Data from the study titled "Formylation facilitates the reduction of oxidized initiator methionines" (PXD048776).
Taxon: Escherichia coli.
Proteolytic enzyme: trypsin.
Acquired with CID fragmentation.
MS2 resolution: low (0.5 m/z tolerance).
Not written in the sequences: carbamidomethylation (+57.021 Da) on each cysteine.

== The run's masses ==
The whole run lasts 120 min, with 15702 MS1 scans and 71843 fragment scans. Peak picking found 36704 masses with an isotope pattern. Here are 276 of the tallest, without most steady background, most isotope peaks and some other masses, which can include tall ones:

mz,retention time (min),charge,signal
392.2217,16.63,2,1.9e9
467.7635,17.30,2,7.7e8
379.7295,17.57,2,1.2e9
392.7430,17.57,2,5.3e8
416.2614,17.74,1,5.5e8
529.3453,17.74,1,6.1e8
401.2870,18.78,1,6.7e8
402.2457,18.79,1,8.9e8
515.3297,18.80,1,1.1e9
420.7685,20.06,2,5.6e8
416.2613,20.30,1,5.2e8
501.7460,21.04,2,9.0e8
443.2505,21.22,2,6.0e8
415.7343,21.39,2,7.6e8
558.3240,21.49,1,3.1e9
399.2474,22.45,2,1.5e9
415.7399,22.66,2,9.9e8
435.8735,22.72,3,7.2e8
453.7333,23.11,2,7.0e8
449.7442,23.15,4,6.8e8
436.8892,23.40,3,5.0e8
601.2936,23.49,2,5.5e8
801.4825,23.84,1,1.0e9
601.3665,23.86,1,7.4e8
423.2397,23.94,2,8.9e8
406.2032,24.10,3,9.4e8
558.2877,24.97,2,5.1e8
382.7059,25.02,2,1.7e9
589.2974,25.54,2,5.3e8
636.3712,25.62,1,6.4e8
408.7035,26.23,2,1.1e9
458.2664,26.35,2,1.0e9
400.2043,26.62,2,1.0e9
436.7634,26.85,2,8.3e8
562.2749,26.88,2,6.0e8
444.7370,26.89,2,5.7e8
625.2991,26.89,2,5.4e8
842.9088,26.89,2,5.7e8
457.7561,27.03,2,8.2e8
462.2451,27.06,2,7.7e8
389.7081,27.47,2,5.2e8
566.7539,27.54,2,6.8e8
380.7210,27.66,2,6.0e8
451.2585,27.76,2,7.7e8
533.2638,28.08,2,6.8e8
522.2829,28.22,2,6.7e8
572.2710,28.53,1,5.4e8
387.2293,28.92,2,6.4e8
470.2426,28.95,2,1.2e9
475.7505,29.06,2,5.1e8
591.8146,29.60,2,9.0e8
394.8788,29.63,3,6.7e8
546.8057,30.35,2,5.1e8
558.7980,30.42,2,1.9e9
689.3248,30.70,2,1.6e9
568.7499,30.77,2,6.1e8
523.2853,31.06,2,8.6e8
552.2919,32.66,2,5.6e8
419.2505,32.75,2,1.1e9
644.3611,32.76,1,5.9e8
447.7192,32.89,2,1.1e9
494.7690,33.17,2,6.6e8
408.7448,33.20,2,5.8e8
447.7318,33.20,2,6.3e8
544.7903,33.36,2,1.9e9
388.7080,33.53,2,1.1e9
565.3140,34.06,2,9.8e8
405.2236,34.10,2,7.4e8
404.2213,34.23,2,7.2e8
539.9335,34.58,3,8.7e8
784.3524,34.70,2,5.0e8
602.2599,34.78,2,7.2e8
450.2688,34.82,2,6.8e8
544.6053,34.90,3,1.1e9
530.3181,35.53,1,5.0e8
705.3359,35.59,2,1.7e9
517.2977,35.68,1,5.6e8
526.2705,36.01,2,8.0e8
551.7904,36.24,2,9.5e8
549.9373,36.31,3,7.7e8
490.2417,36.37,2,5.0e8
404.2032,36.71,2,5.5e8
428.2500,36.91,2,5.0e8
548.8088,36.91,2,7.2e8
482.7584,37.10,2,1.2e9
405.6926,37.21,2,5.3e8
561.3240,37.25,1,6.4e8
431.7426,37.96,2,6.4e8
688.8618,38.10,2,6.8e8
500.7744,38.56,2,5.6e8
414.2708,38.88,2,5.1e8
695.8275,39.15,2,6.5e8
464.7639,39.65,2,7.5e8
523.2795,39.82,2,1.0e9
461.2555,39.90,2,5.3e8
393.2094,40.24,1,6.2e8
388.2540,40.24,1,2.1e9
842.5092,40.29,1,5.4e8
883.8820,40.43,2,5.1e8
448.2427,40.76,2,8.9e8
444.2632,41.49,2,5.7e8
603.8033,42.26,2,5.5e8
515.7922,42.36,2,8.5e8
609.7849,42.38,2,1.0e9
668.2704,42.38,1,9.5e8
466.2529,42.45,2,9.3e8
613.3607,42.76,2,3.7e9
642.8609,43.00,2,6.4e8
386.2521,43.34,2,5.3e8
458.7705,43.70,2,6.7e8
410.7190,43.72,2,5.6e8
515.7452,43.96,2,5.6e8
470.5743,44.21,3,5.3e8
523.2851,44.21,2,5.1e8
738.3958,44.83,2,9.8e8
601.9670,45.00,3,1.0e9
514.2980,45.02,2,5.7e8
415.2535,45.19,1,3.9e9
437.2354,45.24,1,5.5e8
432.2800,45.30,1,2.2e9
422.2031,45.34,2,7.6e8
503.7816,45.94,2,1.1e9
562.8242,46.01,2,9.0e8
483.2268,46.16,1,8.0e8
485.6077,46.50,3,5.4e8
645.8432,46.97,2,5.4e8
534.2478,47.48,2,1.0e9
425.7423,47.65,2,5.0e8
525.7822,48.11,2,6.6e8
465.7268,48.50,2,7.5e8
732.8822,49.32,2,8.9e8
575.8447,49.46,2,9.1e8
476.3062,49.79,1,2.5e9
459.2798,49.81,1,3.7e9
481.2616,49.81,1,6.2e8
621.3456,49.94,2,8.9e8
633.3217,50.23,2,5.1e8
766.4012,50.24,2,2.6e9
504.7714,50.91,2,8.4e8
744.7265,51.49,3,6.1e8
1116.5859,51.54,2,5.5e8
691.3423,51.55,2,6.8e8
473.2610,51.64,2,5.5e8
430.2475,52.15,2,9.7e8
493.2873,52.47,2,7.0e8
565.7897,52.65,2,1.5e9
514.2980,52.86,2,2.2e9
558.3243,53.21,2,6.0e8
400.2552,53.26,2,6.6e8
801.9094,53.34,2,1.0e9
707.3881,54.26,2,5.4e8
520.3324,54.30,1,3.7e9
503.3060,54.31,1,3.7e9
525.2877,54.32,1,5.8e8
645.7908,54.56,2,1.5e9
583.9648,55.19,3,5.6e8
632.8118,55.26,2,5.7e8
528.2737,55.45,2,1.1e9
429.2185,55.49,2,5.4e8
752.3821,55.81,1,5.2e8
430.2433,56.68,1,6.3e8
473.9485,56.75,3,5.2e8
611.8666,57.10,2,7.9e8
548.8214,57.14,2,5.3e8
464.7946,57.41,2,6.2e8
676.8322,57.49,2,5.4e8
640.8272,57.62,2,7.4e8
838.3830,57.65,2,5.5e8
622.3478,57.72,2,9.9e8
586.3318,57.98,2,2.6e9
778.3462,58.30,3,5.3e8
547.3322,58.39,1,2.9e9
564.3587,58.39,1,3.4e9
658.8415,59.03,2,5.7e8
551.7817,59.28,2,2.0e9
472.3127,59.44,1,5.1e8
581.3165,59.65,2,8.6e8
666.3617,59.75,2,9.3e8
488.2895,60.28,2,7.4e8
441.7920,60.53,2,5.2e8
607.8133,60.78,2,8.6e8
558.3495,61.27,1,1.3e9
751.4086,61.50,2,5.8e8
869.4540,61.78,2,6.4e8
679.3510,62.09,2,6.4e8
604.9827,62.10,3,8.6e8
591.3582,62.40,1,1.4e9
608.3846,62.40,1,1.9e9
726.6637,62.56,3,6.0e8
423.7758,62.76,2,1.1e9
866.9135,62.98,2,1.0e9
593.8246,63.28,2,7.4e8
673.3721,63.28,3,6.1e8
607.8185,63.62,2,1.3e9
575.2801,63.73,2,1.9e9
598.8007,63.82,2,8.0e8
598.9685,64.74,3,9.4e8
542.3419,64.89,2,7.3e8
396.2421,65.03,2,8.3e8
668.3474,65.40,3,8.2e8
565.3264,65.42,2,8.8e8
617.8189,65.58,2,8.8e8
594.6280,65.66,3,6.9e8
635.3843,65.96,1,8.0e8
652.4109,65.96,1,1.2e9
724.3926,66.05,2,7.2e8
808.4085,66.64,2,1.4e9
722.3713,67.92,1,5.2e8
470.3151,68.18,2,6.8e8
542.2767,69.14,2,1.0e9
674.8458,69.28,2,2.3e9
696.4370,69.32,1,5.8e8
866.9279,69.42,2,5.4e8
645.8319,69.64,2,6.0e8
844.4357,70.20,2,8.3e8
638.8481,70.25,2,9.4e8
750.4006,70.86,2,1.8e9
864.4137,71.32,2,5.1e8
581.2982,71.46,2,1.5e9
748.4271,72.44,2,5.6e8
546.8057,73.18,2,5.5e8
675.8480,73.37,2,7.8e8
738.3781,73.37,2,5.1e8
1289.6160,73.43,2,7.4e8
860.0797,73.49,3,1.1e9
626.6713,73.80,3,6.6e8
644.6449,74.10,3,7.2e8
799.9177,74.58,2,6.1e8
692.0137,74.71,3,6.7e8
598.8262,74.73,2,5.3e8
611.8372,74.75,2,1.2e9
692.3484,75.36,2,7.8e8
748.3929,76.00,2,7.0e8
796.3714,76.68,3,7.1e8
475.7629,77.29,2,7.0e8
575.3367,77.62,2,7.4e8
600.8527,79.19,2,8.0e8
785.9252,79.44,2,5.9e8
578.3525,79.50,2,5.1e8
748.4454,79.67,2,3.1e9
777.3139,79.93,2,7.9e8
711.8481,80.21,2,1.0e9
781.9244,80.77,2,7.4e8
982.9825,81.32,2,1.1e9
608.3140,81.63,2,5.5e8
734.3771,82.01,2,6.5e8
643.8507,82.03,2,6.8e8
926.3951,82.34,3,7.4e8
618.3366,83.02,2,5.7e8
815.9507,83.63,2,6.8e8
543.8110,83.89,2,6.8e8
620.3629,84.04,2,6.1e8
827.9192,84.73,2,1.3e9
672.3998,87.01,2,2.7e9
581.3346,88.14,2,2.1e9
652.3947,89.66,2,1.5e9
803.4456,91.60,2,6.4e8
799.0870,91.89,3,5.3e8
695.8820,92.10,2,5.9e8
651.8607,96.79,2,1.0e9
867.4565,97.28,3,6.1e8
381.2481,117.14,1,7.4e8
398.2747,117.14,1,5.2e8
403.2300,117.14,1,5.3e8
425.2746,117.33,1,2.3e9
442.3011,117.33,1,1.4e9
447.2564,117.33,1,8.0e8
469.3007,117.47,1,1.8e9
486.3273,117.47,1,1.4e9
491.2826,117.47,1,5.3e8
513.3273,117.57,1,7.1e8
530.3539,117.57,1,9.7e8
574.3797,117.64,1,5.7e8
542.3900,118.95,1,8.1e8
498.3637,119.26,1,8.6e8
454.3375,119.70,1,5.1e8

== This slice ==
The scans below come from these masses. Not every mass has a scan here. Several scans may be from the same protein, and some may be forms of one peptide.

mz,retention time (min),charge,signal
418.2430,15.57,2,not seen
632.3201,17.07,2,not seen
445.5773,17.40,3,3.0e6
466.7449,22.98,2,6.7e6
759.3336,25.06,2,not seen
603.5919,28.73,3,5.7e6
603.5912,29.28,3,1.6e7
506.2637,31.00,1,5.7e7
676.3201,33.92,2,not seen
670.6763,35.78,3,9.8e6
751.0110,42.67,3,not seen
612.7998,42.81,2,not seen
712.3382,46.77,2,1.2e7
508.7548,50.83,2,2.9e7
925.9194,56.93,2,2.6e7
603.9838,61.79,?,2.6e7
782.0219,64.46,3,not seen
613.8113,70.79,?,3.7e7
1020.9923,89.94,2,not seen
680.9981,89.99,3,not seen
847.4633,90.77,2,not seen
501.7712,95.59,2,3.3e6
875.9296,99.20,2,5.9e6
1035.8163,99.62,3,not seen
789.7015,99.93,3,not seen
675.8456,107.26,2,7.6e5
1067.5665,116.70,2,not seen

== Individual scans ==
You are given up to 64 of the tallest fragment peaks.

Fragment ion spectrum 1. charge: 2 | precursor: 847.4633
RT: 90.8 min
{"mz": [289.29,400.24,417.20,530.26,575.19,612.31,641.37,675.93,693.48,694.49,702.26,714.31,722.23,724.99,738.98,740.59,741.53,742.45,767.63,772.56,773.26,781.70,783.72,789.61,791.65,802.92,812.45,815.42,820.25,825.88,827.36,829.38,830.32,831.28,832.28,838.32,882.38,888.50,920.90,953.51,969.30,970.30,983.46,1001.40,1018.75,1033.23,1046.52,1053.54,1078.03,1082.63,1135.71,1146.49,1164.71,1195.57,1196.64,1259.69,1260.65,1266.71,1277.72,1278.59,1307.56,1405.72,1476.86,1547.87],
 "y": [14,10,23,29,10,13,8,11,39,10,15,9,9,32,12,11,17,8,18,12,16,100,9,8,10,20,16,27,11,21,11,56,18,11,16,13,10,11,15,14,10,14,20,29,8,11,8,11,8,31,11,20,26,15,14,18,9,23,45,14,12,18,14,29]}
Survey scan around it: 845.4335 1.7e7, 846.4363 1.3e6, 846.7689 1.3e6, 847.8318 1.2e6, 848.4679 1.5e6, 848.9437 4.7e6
What each peak is: y3 (289.29) | a5 or y4-NH3 (400.24) | y4 (417.20) | y5 (530.26) | b7 (612.31) | y6 (693.48) | y6+i (694.49) | b8 (741.53) | b8+i (742.45) | prec-H2O²⁺ (838.32) | b9 (888.50) | y8 (953.51) | b10-H2O (983.46) | b10 (1001.40) | y9 (1082.63) | b11-H2O (1146.49) | b11 (1164.71) | y10 (1195.57) | y10+i (1196.64) | b12-H2O (1259.69) | b12-H2O+i (1260.65) | y11 (1266.71) | b12 (1277.72) | b12+i (1278.59) | b13 (1405.72) | b14 (1476.86) | b15 (1547.87)
Candidate: AAATLALEM[+15.9949]LYIQAAK (confidence 99%)
Protein: Agmatinase (speB, P60652)

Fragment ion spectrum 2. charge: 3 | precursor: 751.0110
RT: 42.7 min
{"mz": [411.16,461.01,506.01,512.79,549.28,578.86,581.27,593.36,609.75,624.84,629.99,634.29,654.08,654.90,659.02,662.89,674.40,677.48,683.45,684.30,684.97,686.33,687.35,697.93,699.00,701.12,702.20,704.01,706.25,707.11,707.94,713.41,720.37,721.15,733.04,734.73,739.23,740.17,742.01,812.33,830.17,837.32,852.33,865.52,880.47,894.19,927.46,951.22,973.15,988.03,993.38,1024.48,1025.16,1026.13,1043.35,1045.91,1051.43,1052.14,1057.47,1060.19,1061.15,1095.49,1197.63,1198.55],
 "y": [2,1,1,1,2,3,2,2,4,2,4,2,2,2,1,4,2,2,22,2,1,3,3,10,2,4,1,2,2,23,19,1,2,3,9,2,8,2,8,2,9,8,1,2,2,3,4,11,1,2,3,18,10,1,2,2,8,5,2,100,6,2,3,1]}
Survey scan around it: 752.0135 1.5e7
What each peak is: y10²⁺ (578.86) | y6 (593.36) | b12²⁺ (629.99) | y12²⁺ (662.89) | y13²⁺ (720.37) | b15²⁺ (830.17) | y8 (837.32) | b17²⁺ (894.19) | b9 (927.46) | b18²⁺ (951.22) | y9 (993.38) | b10 or b19²⁺ (1024.48) | b20²⁺ (1060.19)
Candidate: VVDQQNAGDPAYRPM[+15.9949]AGNFAN (confidence 99%)
Protein: Malate synthase G (glcB, P37330)

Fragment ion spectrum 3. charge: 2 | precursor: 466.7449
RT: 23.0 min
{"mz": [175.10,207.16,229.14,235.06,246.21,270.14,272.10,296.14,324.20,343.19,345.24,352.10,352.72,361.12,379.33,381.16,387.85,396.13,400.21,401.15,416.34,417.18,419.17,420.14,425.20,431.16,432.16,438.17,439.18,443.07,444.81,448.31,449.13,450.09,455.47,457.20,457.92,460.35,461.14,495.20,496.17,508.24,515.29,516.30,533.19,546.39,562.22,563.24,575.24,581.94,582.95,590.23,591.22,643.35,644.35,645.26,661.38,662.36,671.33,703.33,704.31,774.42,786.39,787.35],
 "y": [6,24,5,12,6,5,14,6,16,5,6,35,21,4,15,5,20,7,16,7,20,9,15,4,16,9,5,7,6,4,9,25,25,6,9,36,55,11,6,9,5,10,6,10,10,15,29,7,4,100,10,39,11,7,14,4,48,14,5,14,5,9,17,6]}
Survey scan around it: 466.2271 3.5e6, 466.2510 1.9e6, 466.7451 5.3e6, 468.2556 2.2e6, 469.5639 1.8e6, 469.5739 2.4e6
What each peak is: b3 (272.10) | a4 (343.19) | y6²⁺ (387.85) | y7²⁺ (416.34) | y3 (425.20) | prec-H2O²⁺ (457.92) | b5 (508.24) | y4 (562.22) | y4+i (563.24) | y5 (661.38) | y5+i (662.36) | b6 (671.33) | y6 (774.42) | b7 (786.39) | b7+i (787.35)
Candidate: TGIVHYDK (confidence 99%)
Protein: Hydrogenase-2 operon protein HybA (hybA, P0AAJ9)

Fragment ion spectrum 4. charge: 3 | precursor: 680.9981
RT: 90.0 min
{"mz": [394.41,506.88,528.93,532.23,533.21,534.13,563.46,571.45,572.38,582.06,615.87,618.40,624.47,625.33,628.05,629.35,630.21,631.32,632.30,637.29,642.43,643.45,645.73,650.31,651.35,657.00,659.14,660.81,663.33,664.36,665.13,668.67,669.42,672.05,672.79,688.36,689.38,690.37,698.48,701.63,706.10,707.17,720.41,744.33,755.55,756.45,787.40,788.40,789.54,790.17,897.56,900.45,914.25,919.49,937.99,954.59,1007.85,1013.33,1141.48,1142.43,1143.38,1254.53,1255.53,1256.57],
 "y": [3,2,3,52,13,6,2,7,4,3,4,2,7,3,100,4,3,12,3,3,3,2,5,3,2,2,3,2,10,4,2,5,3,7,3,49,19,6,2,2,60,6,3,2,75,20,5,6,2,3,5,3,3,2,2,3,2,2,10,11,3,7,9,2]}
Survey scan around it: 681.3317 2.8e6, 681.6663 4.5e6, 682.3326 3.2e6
What each peak is: y4 (532.23) | y4+i (533.21) | b11²⁺ (628.05) | y11²⁺ (629.35) | y5 (631.32) | y5+i (632.30) | b6 (637.29) | y6 (688.36) | y6+i (689.38) | b13²⁺ (706.10) | b14²⁺ (755.55) | y7 (787.40) | y8 (900.45) | b10 (1141.48) | y10 (1142.43) | y10+i (1143.38) | b11 (1254.53)
Candidate: M[+31.9898]VADMGFDIEIVGVPIM[+15.9949]R (confidence 25%); alternatively MVADM[+31.9898]GFDIEIVGVPIM[+15.9949]R (confidence 15%)
Protein: Pantothenate synthetase (panC, P31663), if the peptide is right

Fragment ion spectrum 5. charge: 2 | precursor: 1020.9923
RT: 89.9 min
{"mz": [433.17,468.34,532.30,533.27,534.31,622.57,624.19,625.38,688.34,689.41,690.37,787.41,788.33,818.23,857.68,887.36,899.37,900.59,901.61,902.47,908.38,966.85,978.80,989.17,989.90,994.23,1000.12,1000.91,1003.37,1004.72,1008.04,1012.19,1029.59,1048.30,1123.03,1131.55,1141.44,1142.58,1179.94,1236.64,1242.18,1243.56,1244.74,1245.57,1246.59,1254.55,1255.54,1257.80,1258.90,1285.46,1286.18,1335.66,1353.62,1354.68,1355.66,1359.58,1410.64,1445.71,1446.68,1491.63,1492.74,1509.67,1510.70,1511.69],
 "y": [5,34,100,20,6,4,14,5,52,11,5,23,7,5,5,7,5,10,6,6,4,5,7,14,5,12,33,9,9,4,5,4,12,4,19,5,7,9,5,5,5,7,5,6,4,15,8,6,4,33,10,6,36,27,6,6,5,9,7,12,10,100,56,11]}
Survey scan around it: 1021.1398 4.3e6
What each peak is: y4 (532.30) | y4+i (533.27) | y6 (688.34) | y6+i (689.41) | y7 (787.41) | y7+i (788.33) | b8 (899.37) | y8 (900.59) | y8+i (901.61) | prec-H2O²⁺ (1012.19) | y9 (1029.59) | b10 (1141.44) | y10 (1142.58) | b11-H2O (1236.64) | b11 (1254.55) | b11+i (1255.54) | y11 (1257.80) | y11+i (1258.90) | b12-H2O (1335.66) | b12 (1353.62) | b12+i (1354.68) | b13 (1410.64) | b14-H2O (1491.63) | b14-H2O+i (1492.74) | b14 (1509.67) | b14+i (1510.70)
Candidate: MVADM[+31.9898]GFDIEIVGVPIM[+15.9949]R (confidence 25%); alternatively M[+31.9898]VADMGFDIEIVGVPIM[+15.9949]R (confidence 10%)
Protein: Pantothenate synthetase (panC, P31663), if the peptide is right

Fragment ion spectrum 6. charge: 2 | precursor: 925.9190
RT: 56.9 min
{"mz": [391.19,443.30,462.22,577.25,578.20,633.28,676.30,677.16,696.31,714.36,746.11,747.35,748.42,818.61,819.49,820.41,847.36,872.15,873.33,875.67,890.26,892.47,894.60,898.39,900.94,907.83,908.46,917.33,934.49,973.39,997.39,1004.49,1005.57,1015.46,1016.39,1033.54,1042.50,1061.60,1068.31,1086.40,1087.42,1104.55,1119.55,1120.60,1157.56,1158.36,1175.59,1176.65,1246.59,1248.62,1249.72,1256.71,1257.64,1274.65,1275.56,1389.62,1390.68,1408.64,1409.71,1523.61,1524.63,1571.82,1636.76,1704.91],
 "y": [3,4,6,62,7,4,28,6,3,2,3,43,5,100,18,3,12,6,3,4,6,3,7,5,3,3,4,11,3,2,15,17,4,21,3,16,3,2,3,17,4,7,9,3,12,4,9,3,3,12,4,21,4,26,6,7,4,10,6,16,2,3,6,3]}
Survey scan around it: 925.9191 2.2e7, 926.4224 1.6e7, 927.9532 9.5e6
What each peak is: y3 (391.19) | b4 (443.30) | y4 (462.22) | y5 (577.25) | y5+i (578.20) | y6 (676.30) | y6+i (677.16) | b6-H2O (714.36) | y7 (747.35) | y7+i (748.42) | y8 (818.61) | y8+i (819.49) | b7 (847.36) | y16²⁺ (875.67) | b8 (934.49) | y10 (1004.49) | b9-H2O (1015.46) | b9-H2O+i (1016.39) | b9 (1033.54) | b10-H2O (1086.40) | b10-H2O+i (1087.42) | b10 (1104.55) | y11 (1119.55) | y11+i (1120.60) | b11-H2O (1157.56) | b11 (1175.59) | b11+i (1176.65) | a12 (1246.59) | y12 (1248.62) | y12+i (1249.72) | b12-H2O (1256.71) | b12 (1274.65) | b12+i (1275.56) | b13 (1389.62) | y13 (1408.64) | y13+i (1409.71) | y14 (1523.61) | y14+i (1524.63) | b15-H2O (1571.82) | y15 (1636.76)
Candidate: TILDCEDSVAAVDAEDK (confidence 99%)
Protein: Malate synthase G (glcB, P37330)

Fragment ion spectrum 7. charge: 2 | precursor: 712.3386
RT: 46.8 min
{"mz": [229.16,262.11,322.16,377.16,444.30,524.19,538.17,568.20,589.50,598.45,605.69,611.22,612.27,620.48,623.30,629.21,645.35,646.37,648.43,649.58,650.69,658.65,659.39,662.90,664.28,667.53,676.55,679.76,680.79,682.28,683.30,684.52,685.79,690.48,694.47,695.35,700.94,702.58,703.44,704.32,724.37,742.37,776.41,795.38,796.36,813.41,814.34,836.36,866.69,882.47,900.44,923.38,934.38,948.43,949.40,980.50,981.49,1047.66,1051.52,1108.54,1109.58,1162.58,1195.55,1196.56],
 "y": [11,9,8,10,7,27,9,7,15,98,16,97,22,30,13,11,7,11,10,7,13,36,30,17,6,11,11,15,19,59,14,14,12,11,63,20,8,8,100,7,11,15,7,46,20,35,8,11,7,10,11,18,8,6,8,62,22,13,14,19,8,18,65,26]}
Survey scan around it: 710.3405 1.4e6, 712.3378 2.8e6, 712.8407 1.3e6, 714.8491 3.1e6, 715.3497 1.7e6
What each peak is: b2 (229.16) | y2 (262.11) | y3 (377.16) | b5 (444.30) | y4 (524.19) | y12²⁺ (598.45) | y5 (611.22) | b7 (629.21) | y13²⁺ (662.90) | y6-H2O (664.28) | y6 (682.28) | y6+i (683.30) | prec-H2O²⁺ (703.44) | b8-H2O (724.37) | b8 (742.37) | y7 (795.38) | b9 (813.41) | b9+i (814.34) | b10-H2O (882.47) | b10 (900.44) | y8 (923.38) | y9 (980.50) | y9+i (981.49) | y10 (1051.52) | y11 (1108.54) | y11+i (1109.58) | b12 (1162.58) | y12 (1195.55) | y12+i (1196.56)
Candidate: VESGAGQLASFDDK (confidence 99%)
Protein: NAD(P) transhydrogenase subunit alpha (pntA, P07001)

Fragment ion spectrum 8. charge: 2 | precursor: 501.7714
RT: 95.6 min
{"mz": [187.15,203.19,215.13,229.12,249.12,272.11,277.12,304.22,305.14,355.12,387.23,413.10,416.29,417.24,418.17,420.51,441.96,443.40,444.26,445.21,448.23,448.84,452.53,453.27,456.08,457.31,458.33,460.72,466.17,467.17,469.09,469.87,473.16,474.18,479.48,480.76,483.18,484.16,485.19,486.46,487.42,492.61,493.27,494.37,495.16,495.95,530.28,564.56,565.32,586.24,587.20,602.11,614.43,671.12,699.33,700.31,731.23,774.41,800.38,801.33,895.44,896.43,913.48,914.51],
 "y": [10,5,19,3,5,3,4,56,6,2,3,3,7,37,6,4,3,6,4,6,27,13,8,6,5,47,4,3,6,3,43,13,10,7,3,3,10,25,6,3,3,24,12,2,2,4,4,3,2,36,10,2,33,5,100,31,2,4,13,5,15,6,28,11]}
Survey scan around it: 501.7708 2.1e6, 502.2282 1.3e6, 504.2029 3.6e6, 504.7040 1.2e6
What each peak is: y2 (203.19) | b2 (229.12) | y3 (304.22) | y4 (417.24) | y4+i (418.17) | a4 (445.21) | b4 (473.16) | prec-H2O²⁺ (492.61) | y5 (530.28) | b5 (586.24) | b5+i (587.20) | b6 (699.33) | b6+i (700.31) | y7 (774.41) | b7 (800.38) | b7+i (801.33) | b8-H2O (895.44) | b8-H2O+i (896.43) | b8 (913.48) | b8+i (914.51)
Candidate: DLDEIITIA (confidence 99%)
Protein: Pantothenate synthetase (panC, P31663)

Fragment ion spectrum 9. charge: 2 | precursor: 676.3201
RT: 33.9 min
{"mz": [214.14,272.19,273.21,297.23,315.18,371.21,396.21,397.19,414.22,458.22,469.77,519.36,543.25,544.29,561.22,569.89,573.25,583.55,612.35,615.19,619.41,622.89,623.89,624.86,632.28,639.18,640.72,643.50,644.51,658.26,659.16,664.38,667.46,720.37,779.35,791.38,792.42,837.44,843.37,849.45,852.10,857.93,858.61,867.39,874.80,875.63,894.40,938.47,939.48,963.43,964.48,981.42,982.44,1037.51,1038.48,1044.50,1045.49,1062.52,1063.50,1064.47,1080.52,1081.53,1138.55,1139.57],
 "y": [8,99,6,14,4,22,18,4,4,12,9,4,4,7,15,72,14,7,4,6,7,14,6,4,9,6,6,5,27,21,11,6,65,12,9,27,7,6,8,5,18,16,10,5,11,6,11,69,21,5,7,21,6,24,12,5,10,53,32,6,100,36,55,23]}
What each peak is: b2 (214.14) | y2 (272.19) | b3-H2O (297.23) | b3 (315.18) | y3 (371.21) | b4-H2O (396.21) | b4 (414.22) | y4 (458.22) | y8²⁺ (469.77) | y9²⁺ (519.36) | b5-H2O (543.25) | b5-NH3 (544.29) | b5 (561.22) | y10²⁺ (569.89) | y5 (573.25) | y11²⁺ (619.41) | b6 (632.28) | prec-H2O²⁺ (667.46) | y6 (720.37) | b7 (779.35) | y7 (791.38) | y7+i (792.42) | b8 (894.40) | y8 (938.47) | y8+i (939.48) | b9-H2O (963.43) | b9-NH3 (964.48) | b9 (981.42) | b9+i (982.44) | y9 (1037.51) | y9+i (1038.48) | b10-H2O (1062.52) | b10-H2O+i (1063.50) | b10 (1080.52) | b10+i (1081.53) | y10 (1138.55) | y10+i (1139.57)
Candidate: NVTVM[+15.9949]AM[+15.9949]DSVPR (confidence 99%)
Protein: NAD(P) transhydrogenase subunit alpha (pntA, P07001)

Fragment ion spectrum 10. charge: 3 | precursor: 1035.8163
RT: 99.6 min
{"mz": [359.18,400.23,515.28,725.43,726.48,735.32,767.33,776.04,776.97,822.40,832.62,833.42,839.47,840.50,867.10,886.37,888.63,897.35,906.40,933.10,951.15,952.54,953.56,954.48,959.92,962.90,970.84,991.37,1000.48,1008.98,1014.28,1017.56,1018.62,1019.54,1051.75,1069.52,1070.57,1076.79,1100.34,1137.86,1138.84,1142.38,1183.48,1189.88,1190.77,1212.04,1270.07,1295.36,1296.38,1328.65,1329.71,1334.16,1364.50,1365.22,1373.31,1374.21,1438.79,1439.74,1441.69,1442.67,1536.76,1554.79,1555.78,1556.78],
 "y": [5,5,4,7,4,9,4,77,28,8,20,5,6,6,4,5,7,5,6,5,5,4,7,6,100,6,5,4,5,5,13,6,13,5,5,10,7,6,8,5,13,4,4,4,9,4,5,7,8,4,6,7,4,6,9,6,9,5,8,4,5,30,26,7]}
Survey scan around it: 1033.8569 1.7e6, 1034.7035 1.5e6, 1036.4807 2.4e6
What each peak is: y3 (400.23) | y4 (515.28) | y6 (735.32) | y14²⁺ (776.04) | y7 (822.40) | y15²⁺ (832.62) | b8 (906.40) | y19²⁺ (1018.62) | b9 (1069.52) | b9+i (1070.57) | b12 (1328.65) | b13 (1441.69) | b13+i (1442.67) | b14-H2O (1536.76) | b14 (1554.79) | b14+i (1555.78)
Candidate: WGSLYDALYGSDIIPQEGAM[+15.9949]VSGYDPQR picked at isotope +1 (confidence 90%)
Protein: Malate synthase G (glcB, P37330)

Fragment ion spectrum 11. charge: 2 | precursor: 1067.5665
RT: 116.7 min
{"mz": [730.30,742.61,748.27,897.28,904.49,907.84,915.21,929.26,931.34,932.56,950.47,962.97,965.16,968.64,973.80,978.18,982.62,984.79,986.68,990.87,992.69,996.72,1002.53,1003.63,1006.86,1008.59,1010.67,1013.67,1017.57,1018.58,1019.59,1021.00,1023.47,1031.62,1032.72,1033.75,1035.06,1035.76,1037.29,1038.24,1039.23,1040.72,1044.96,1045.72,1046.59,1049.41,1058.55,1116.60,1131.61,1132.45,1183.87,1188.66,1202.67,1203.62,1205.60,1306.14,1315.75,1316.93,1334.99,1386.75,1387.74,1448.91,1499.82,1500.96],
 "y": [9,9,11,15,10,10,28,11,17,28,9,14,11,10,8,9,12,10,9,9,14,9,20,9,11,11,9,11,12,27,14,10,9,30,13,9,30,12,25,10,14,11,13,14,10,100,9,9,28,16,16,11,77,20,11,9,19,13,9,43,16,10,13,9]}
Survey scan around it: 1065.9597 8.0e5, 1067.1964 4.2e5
What each peak is: b7-H2O (730.30) | b7 (748.27) | y8 (904.49) | b9 (932.56) | y18²⁺ (982.62) | y9 (1018.58) | y9+i (1019.59) | prec-H2O²⁺ (1058.55) | b11 (1116.60) | y10 (1131.61) | y10+i (1132.45) | y11 (1202.67) | y11+i (1203.62) | y12 (1315.75) | y12+i (1316.93) | y13 (1386.75) | y13+i (1387.74) | y14 (1499.82) | y14+i (1500.96)
Candidate: VAEN[+0.9840]GYIAIALNDTTEVVIK (confidence 85%)
Protein: Sec translocon accessory complex subunit YajC (yajC, P0ADZ9)

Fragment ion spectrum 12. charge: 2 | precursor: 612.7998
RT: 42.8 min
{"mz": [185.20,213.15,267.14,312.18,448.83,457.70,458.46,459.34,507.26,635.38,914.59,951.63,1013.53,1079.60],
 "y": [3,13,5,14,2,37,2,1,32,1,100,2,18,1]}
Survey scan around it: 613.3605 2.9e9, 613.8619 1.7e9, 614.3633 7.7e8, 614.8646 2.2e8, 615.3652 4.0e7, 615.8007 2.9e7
What each peak is: y6 (635.38)
Candidate: AEM[+15.9949]ELFAAQAK (confidence 60%)
Protein: NAD(P) transhydrogenase subunit alpha (pntA, P07001), if the peptide is right

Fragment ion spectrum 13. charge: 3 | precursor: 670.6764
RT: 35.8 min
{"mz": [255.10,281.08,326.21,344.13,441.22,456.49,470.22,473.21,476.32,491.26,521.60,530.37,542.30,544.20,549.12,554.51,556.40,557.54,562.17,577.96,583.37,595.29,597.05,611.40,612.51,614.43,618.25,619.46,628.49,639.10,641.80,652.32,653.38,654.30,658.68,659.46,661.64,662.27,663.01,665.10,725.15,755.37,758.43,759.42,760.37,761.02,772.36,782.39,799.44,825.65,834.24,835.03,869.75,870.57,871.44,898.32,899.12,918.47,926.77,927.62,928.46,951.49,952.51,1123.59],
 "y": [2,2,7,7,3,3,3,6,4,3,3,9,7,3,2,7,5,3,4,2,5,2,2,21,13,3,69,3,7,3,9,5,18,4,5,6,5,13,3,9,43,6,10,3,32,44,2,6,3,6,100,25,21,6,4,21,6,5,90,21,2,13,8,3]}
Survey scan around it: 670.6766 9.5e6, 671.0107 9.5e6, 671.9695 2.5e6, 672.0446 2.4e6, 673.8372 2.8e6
What each peak is: b4-H2O (255.10) | b5 (344.13) | b6-H2O (473.21) | b6 (491.26) | b11²⁺ (530.37) | b7-H2O (544.20) | y10²⁺ (554.51) | b7 (562.17) | y5 or y11²⁺ (611.40) | y18³⁺ (618.25) | b13²⁺ (628.49) | y19³⁺ (641.80) | prec-H2O³⁺ (665.10) | y13²⁺ (725.15) | y7 (755.37) | y14²⁺ (760.37) | b9-NH3 (772.36) | b17²⁺ (799.44) | y15²⁺ (834.24) | y16²⁺ (869.75) | y17²⁺ (898.32) | y18²⁺ (926.77) | y9 (951.49) | y9+i (952.51)
Candidate: SAGGAFANINRPVSGPTHEK (confidence 99%)
Protein: Disulfide-bond oxidoreductase YghU (yghU, Q46845)

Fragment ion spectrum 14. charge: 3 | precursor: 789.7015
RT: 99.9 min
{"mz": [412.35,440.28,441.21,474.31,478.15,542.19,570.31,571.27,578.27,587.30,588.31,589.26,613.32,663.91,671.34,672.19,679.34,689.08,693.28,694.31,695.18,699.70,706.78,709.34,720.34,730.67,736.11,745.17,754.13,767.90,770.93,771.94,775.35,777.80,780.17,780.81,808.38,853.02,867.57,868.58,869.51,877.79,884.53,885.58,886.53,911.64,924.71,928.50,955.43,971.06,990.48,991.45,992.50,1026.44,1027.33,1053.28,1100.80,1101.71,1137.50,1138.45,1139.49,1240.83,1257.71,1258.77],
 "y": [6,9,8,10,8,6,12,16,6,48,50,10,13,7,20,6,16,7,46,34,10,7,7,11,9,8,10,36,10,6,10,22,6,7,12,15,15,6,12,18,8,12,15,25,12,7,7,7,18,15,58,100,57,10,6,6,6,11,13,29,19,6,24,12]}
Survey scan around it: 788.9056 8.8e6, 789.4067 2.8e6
What each peak is: b5 (613.32) | y12²⁺ (663.91) | b12²⁺ (671.34) | y6 (679.34) | b13²⁺ (706.78) | y13²⁺ (720.34) | b14²⁺ (780.81) | y7 (808.38) | y16²⁺ (877.79) | b8 (928.50) | y8 (955.43) | y17²⁺ (971.06) | y9 (1026.44) | y9+i (1027.33)
Candidate: ANQLWSEVLDNAAFEAEQM[+15.9949]GK (confidence 90%)
Protein: Sensor protein CpxA (cpxA, P0AE84)

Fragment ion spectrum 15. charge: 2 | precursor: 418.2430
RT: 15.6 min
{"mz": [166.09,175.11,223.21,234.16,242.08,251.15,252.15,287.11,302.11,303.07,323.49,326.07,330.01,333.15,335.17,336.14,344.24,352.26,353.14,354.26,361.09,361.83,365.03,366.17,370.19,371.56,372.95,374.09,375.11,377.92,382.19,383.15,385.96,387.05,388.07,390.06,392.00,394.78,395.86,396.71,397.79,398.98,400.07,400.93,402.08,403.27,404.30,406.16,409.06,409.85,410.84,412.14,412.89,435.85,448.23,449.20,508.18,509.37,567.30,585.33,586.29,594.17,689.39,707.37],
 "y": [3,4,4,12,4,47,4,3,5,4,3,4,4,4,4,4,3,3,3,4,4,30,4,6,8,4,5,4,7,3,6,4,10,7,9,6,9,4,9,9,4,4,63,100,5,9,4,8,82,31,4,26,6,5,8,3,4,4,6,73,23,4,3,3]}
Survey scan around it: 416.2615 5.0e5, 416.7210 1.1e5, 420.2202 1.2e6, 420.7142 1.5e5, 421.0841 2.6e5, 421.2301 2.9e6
What each peak is: a2 (223.21) | y2 (234.16) | b2 (251.15) | y3 (335.17) | y6²⁺ (361.83) | b3-H2O (370.19) | b3 (388.07) | prec-H2O²⁺ (409.06) | y4 (448.23) | y4+i (449.20) | y5-H2O (567.30) | y5 (585.33) | y5+i (586.29) | b6 (689.39)
Candidate: LHHLTSK (confidence 99%)
Protein: Inner membrane protein YbhQ (ybhQ, P0AAW7)

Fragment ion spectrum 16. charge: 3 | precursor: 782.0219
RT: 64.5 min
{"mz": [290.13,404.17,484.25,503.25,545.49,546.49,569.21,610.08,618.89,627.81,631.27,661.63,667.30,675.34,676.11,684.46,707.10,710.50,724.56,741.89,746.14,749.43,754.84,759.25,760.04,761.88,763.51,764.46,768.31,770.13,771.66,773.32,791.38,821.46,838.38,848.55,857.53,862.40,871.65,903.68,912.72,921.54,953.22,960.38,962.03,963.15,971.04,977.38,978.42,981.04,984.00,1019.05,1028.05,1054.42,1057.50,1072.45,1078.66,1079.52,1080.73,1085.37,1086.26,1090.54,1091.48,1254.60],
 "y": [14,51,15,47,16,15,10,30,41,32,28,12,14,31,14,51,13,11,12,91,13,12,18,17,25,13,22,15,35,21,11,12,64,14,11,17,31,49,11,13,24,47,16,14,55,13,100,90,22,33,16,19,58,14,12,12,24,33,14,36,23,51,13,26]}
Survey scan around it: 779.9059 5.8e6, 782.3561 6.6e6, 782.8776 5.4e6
What each peak is: y2 (290.13) | y3 (404.17) | y4 (503.25) | b10-H2O²⁺ (569.21) | b11-H2O²⁺ (618.89) | b11²⁺ (627.81) | y5 (631.27) | b12-H2O²⁺ (675.34) | b12²⁺ (684.46) | y12-H2O²⁺ (710.50) | b13²⁺ (741.89) | b14-H2O²⁺ (768.31) | y6-H2O (773.32) | y6 (791.38) | b15-H2O²⁺ (848.55) | b15²⁺ (857.53) | y7 (862.40) | b16²⁺ (921.54) | y8-NH3 (960.38) | b17-H2O²⁺ (962.03) | b17²⁺ (971.04) | y8 (977.38) | y8+i (978.42) | y17²⁺ (984.00) | b18-H2O²⁺ (1019.05) | b18²⁺ (1028.05) | b9 (1054.42) | y18²⁺ (1057.50) | y9-H2O (1072.45) | b19²⁺ (1085.37) | y9 (1090.54) | y9+i (1091.48) | b11 (1254.60)
Candidate: TEFDKDNGFTVLDACQVNDR (confidence 99%)
Protein: Agmatinase (speB, P60652)

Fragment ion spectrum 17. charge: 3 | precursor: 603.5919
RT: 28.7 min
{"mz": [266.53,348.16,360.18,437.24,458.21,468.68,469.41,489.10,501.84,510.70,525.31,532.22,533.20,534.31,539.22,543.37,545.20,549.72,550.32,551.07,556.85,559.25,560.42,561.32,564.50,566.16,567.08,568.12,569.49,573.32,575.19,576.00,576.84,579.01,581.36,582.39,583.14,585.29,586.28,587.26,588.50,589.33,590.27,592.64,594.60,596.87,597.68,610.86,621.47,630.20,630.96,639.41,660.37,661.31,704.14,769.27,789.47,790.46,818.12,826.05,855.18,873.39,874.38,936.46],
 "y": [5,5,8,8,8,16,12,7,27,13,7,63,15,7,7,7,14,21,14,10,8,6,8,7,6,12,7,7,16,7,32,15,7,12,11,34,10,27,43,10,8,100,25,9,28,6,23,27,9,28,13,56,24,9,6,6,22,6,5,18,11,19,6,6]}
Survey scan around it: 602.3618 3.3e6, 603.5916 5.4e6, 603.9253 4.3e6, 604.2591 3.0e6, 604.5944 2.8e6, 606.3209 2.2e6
What each peak is: nothing assigned
Candidate: none found

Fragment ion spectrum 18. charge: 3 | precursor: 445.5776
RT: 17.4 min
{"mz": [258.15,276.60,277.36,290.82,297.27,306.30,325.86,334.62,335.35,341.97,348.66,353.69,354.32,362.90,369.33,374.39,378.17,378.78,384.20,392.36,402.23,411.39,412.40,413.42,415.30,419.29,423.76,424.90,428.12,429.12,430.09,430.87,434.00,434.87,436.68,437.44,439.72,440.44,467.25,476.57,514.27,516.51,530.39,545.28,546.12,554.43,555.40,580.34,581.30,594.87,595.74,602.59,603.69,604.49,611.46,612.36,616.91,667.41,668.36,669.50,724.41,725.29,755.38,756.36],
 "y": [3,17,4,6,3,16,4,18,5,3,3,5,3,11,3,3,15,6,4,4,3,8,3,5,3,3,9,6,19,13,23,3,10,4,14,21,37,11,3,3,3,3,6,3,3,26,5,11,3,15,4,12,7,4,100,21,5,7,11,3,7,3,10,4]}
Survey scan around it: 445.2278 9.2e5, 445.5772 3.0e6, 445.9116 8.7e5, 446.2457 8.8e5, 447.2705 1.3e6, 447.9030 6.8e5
What each peak is: y5²⁺ (306.30) | y6²⁺ or b6²⁺ (334.62) | b7²⁺ (362.90) | y7²⁺ (378.17) | b3 (384.20) | b8²⁺ (411.39) | y8²⁺ (428.12) | prec-H2O³⁺ (439.72) | y4 (514.27) | y10²⁺ (554.43) | b5 (580.34) | b5+i (581.30) | b11²⁺ (594.87) | y11²⁺ or y5 (611.46) | b6 (667.41) | y6 (668.36) | y6+i (669.50) | b7 (724.41) | b7+i (725.29) | y7 (755.38) | y7+i (756.36)
Candidate: INRPVSGPTHEK (confidence 99%)
Protein: Disulfide-bond oxidoreductase YghU (yghU, Q46845)

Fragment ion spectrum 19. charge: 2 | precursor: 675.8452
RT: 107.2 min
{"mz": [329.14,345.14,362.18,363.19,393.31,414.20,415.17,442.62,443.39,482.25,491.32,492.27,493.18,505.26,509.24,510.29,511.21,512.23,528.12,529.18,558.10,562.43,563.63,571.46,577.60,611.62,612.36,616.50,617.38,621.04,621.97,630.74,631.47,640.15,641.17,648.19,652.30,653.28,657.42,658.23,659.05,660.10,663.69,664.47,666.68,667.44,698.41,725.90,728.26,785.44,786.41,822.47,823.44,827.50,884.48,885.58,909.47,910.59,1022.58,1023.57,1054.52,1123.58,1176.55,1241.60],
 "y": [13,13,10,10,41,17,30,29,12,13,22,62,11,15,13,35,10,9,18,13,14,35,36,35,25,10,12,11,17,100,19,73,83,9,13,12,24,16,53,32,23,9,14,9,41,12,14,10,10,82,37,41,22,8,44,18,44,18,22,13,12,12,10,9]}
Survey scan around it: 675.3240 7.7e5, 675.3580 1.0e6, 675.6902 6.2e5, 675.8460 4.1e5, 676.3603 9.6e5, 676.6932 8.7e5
What each peak is: b3 (329.14) | y3 (345.14) | a4 (414.20) | y4 (505.26) | y5 (652.30) | prec-H2O²⁺ (666.68) | y7 (822.47) | y7+i (823.44) | y8 (909.47) | y8+i (910.59) | y9 (1022.58) | y9+i (1023.57) | b11 (1176.55)
Candidate: NN[+0.9840]VLSGLFCGLR (confidence 65%); alternatively N[+0.9840]NVLSGLFCGLR (confidence 20%)
Protein: Malate synthase G (glcB, P37330)

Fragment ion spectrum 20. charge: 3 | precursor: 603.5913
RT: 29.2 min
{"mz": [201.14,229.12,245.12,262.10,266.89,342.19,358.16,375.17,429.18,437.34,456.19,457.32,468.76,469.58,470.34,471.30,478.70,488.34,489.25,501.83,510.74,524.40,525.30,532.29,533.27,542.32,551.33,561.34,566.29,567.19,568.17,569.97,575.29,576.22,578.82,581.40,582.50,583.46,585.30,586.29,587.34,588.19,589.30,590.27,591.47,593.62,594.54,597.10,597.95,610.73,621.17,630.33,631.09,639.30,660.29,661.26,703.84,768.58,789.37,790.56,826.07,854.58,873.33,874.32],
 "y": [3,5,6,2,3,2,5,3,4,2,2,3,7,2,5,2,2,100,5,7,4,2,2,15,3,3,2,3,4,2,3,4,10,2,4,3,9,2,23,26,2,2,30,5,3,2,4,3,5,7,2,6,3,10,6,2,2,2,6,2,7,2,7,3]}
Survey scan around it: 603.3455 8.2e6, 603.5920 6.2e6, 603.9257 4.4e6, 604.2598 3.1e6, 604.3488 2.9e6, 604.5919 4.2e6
What each peak is: nothing assigned
Candidate: unknown

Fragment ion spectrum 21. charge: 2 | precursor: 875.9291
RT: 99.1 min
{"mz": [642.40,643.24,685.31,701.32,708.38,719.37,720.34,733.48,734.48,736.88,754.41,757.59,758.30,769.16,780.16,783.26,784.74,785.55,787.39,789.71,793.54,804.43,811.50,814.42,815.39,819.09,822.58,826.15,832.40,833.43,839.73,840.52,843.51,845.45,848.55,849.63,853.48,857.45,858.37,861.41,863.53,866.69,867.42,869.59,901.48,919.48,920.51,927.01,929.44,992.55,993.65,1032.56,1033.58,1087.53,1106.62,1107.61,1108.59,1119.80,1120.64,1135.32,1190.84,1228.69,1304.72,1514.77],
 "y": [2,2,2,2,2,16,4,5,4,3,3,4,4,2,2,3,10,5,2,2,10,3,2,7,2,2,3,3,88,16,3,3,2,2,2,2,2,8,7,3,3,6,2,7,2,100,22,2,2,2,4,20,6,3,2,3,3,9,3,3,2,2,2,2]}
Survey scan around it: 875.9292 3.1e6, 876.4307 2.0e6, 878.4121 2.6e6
What each peak is: b6-H2O (701.32) | b6 (719.37) | b6+i (720.34) | b7-H2O (814.42) | b7 (832.40) | b7+i (833.43) | y10 (919.48) | y10+i (920.51) | b8 (929.44) | y11 (1032.56) | y11+i (1033.58) | b10 (1087.53) | b15 (1514.77)
Candidate: FVDEEVLPGTGLDAAAF (confidence 90%)
Protein: Malate synthase G (glcB, P37330)

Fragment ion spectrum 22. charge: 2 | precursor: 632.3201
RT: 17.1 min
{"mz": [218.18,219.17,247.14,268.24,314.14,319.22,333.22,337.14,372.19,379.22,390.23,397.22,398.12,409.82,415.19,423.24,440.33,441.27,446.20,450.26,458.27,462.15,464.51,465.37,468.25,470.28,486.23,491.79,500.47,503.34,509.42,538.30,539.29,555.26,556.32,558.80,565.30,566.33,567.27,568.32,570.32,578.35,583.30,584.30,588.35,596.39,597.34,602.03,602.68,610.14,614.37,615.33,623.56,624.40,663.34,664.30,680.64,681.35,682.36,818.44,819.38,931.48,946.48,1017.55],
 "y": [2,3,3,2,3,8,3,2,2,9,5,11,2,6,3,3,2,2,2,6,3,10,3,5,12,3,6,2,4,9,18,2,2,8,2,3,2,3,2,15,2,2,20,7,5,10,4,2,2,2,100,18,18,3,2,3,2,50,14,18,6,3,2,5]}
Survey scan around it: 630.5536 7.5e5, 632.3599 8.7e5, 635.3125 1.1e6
What each peak is: a2 (219.17) | b2 (247.14) | y3 (333.22) | y7²⁺ (409.82) | b4 (446.20) | y4 (470.28) | y9²⁺ (509.42) | a5 (555.26) | y10²⁺ (558.80) | b5-H2O (565.30) | b5 (583.30) | prec-H2O²⁺ (623.56) | y6-NH3 (664.30) | y6 (681.35) | y6+i (682.36) | y7 (818.44) | y7+i (819.38) | b8 (931.48) | y8 (946.48) | y9 (1017.55)
Candidate: FVAQHPNHTGR (confidence 99%)
Protein: Succinyl-diaminopimelate desuccinylase (dapE, Q8XBE0)

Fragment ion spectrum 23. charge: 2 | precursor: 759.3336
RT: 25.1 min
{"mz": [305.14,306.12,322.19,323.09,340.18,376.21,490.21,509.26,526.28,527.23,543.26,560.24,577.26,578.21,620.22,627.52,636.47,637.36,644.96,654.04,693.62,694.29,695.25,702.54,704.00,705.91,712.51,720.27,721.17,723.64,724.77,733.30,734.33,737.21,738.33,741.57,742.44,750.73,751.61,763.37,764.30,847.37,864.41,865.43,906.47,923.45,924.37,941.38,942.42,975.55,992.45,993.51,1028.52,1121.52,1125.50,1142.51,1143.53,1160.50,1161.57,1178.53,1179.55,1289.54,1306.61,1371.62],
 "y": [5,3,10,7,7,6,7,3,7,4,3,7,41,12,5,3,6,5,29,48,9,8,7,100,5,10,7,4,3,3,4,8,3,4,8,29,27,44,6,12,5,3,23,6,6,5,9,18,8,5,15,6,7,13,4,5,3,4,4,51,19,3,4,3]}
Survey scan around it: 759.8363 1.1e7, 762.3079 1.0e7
What each peak is: b3-H2O (322.19) | b3 (340.18) | y3 (376.21) | y4 (490.21) | b5-NH3 (509.26) | b5 (526.28) | y5-NH3 (560.24) | y5 (577.26) | y5+i (578.21) | y11-H2O²⁺ (644.96) | y11²⁺ (654.04) | y12-H2O²⁺ (693.62) | y12²⁺ (702.54) | b7-NH3 (738.33) | prec-H2O²⁺ (750.73) | y6 (763.37) | y6+i (764.30) | y7-NH3 (847.37) | y7 (864.41) | y7+i (865.43) | b8-H2O (923.45) | b8-NH3 (924.37) | b8 (941.38) | b8+i (942.42) | y8 (992.45) | y8+i (993.51) | b9 (1028.52) | y9 (1121.52) | b10-NH3 (1125.50) | b10 (1142.51) | b10+i (1143.53) | y10-H2O (1160.50) | y10 (1178.53) | y10+i (1179.55) | y11-NH3 (1289.54) | y11 (1306.61) | b12 (1371.62)
Candidate: NPQGEQTWSNNDK (confidence 99%)
Protein: Hydrogenase-2 operon protein HybA (hybA, P0AAJ9)

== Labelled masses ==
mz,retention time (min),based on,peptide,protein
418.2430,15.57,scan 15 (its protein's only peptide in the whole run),LHHLTSK,ybhQ (rests on one peptide)
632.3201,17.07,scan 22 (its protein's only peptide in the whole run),FVAQHPNHTGR,dapE (rests on one peptide)
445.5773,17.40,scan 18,INRPVSGPTHEK,yghU
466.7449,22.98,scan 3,TGIVHYDK,hybA
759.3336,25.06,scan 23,NPQGEQTWSNNDK,hybA
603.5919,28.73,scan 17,unknown,-
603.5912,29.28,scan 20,unknown,-
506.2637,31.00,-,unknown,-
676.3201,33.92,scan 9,NVTVM[+15.9949]AM[+15.9949]DSVPR,pntA
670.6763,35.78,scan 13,SAGGAFANINRPVSGPTHEK,yghU
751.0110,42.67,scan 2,VVDQQNAGDPAYRPM[+15.9949]AGNFAN,glcB
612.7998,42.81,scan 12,AEM[+15.9949]ELFAAQAK (uncertain),"pntA, if the peptide is right"
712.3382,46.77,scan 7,VESGAGQLASFDDK,pntA
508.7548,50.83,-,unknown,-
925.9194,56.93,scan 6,TILDCEDSVAAVDAEDK,glcB
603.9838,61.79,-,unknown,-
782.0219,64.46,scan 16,TEFDKDNGFTVLDACQVNDR,speB
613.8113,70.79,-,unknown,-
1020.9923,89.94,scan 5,MVADM[+31.9898]GFDIEIVGVPIM[+15.9949]R (only a guess),"panC, if the peptide is right"
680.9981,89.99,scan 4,M[+31.9898]VADMGFDIEIVGVPIM[+15.9949]R (only a guess),"panC, if the peptide is right"
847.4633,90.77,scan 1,AAATLALEM[+15.9949]LYIQAAK,speB
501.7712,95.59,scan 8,DLDEIITIA,panC
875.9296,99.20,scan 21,FVDEEVLPGTGLDAAAF,glcB
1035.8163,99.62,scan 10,WGSLYDALYGSDIIPQEGAM[+15.9949]VSGYDPQR picked at isotope +1,glcB
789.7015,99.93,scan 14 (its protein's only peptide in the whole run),ANQLWSEVLDNAAFEAEQM[+15.9949]GK,cpxA (rests on one peptide)
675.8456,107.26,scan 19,NN[+0.9840]VLSGLFCGLR (site uncertain),glcB
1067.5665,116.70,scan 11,VAEN[+0.9840]GYIAIALNDTTEVVIK,yajC

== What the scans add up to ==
- Scans 1 and 16: 2 peptides of Agmatinase (speB, P60652). These scans cover residues 188-207 and 288-303 of its 306 residues.
- Scans 2, 6, 10, 19 and 21: 5 peptides of Malate synthase G (glcB, P37330). These scans cover residues 19-35, 135-162, 267-283, 488-499 and 666-686 of its 723 residues.
- Scans 3 and 23: 2 peptides of Hydrogenase-2 operon protein HybA (hybA, P0AAJ9). These scans cover residues 66-78 and 135-142 of its 328 residues.
- Scans 7 and 9: 2 peptides of NAD(P) transhydrogenase subunit alpha (pntA, P07001). These scans cover residues 35-48 and 109-120 of its 510 residues. Scan 12 may belong here too.
- Scans 13 and 18: 2 peptides of Disulfide-bond oxidoreductase YghU (yghU, Q46845). These scans cover residues 17-36 of its 288 residues.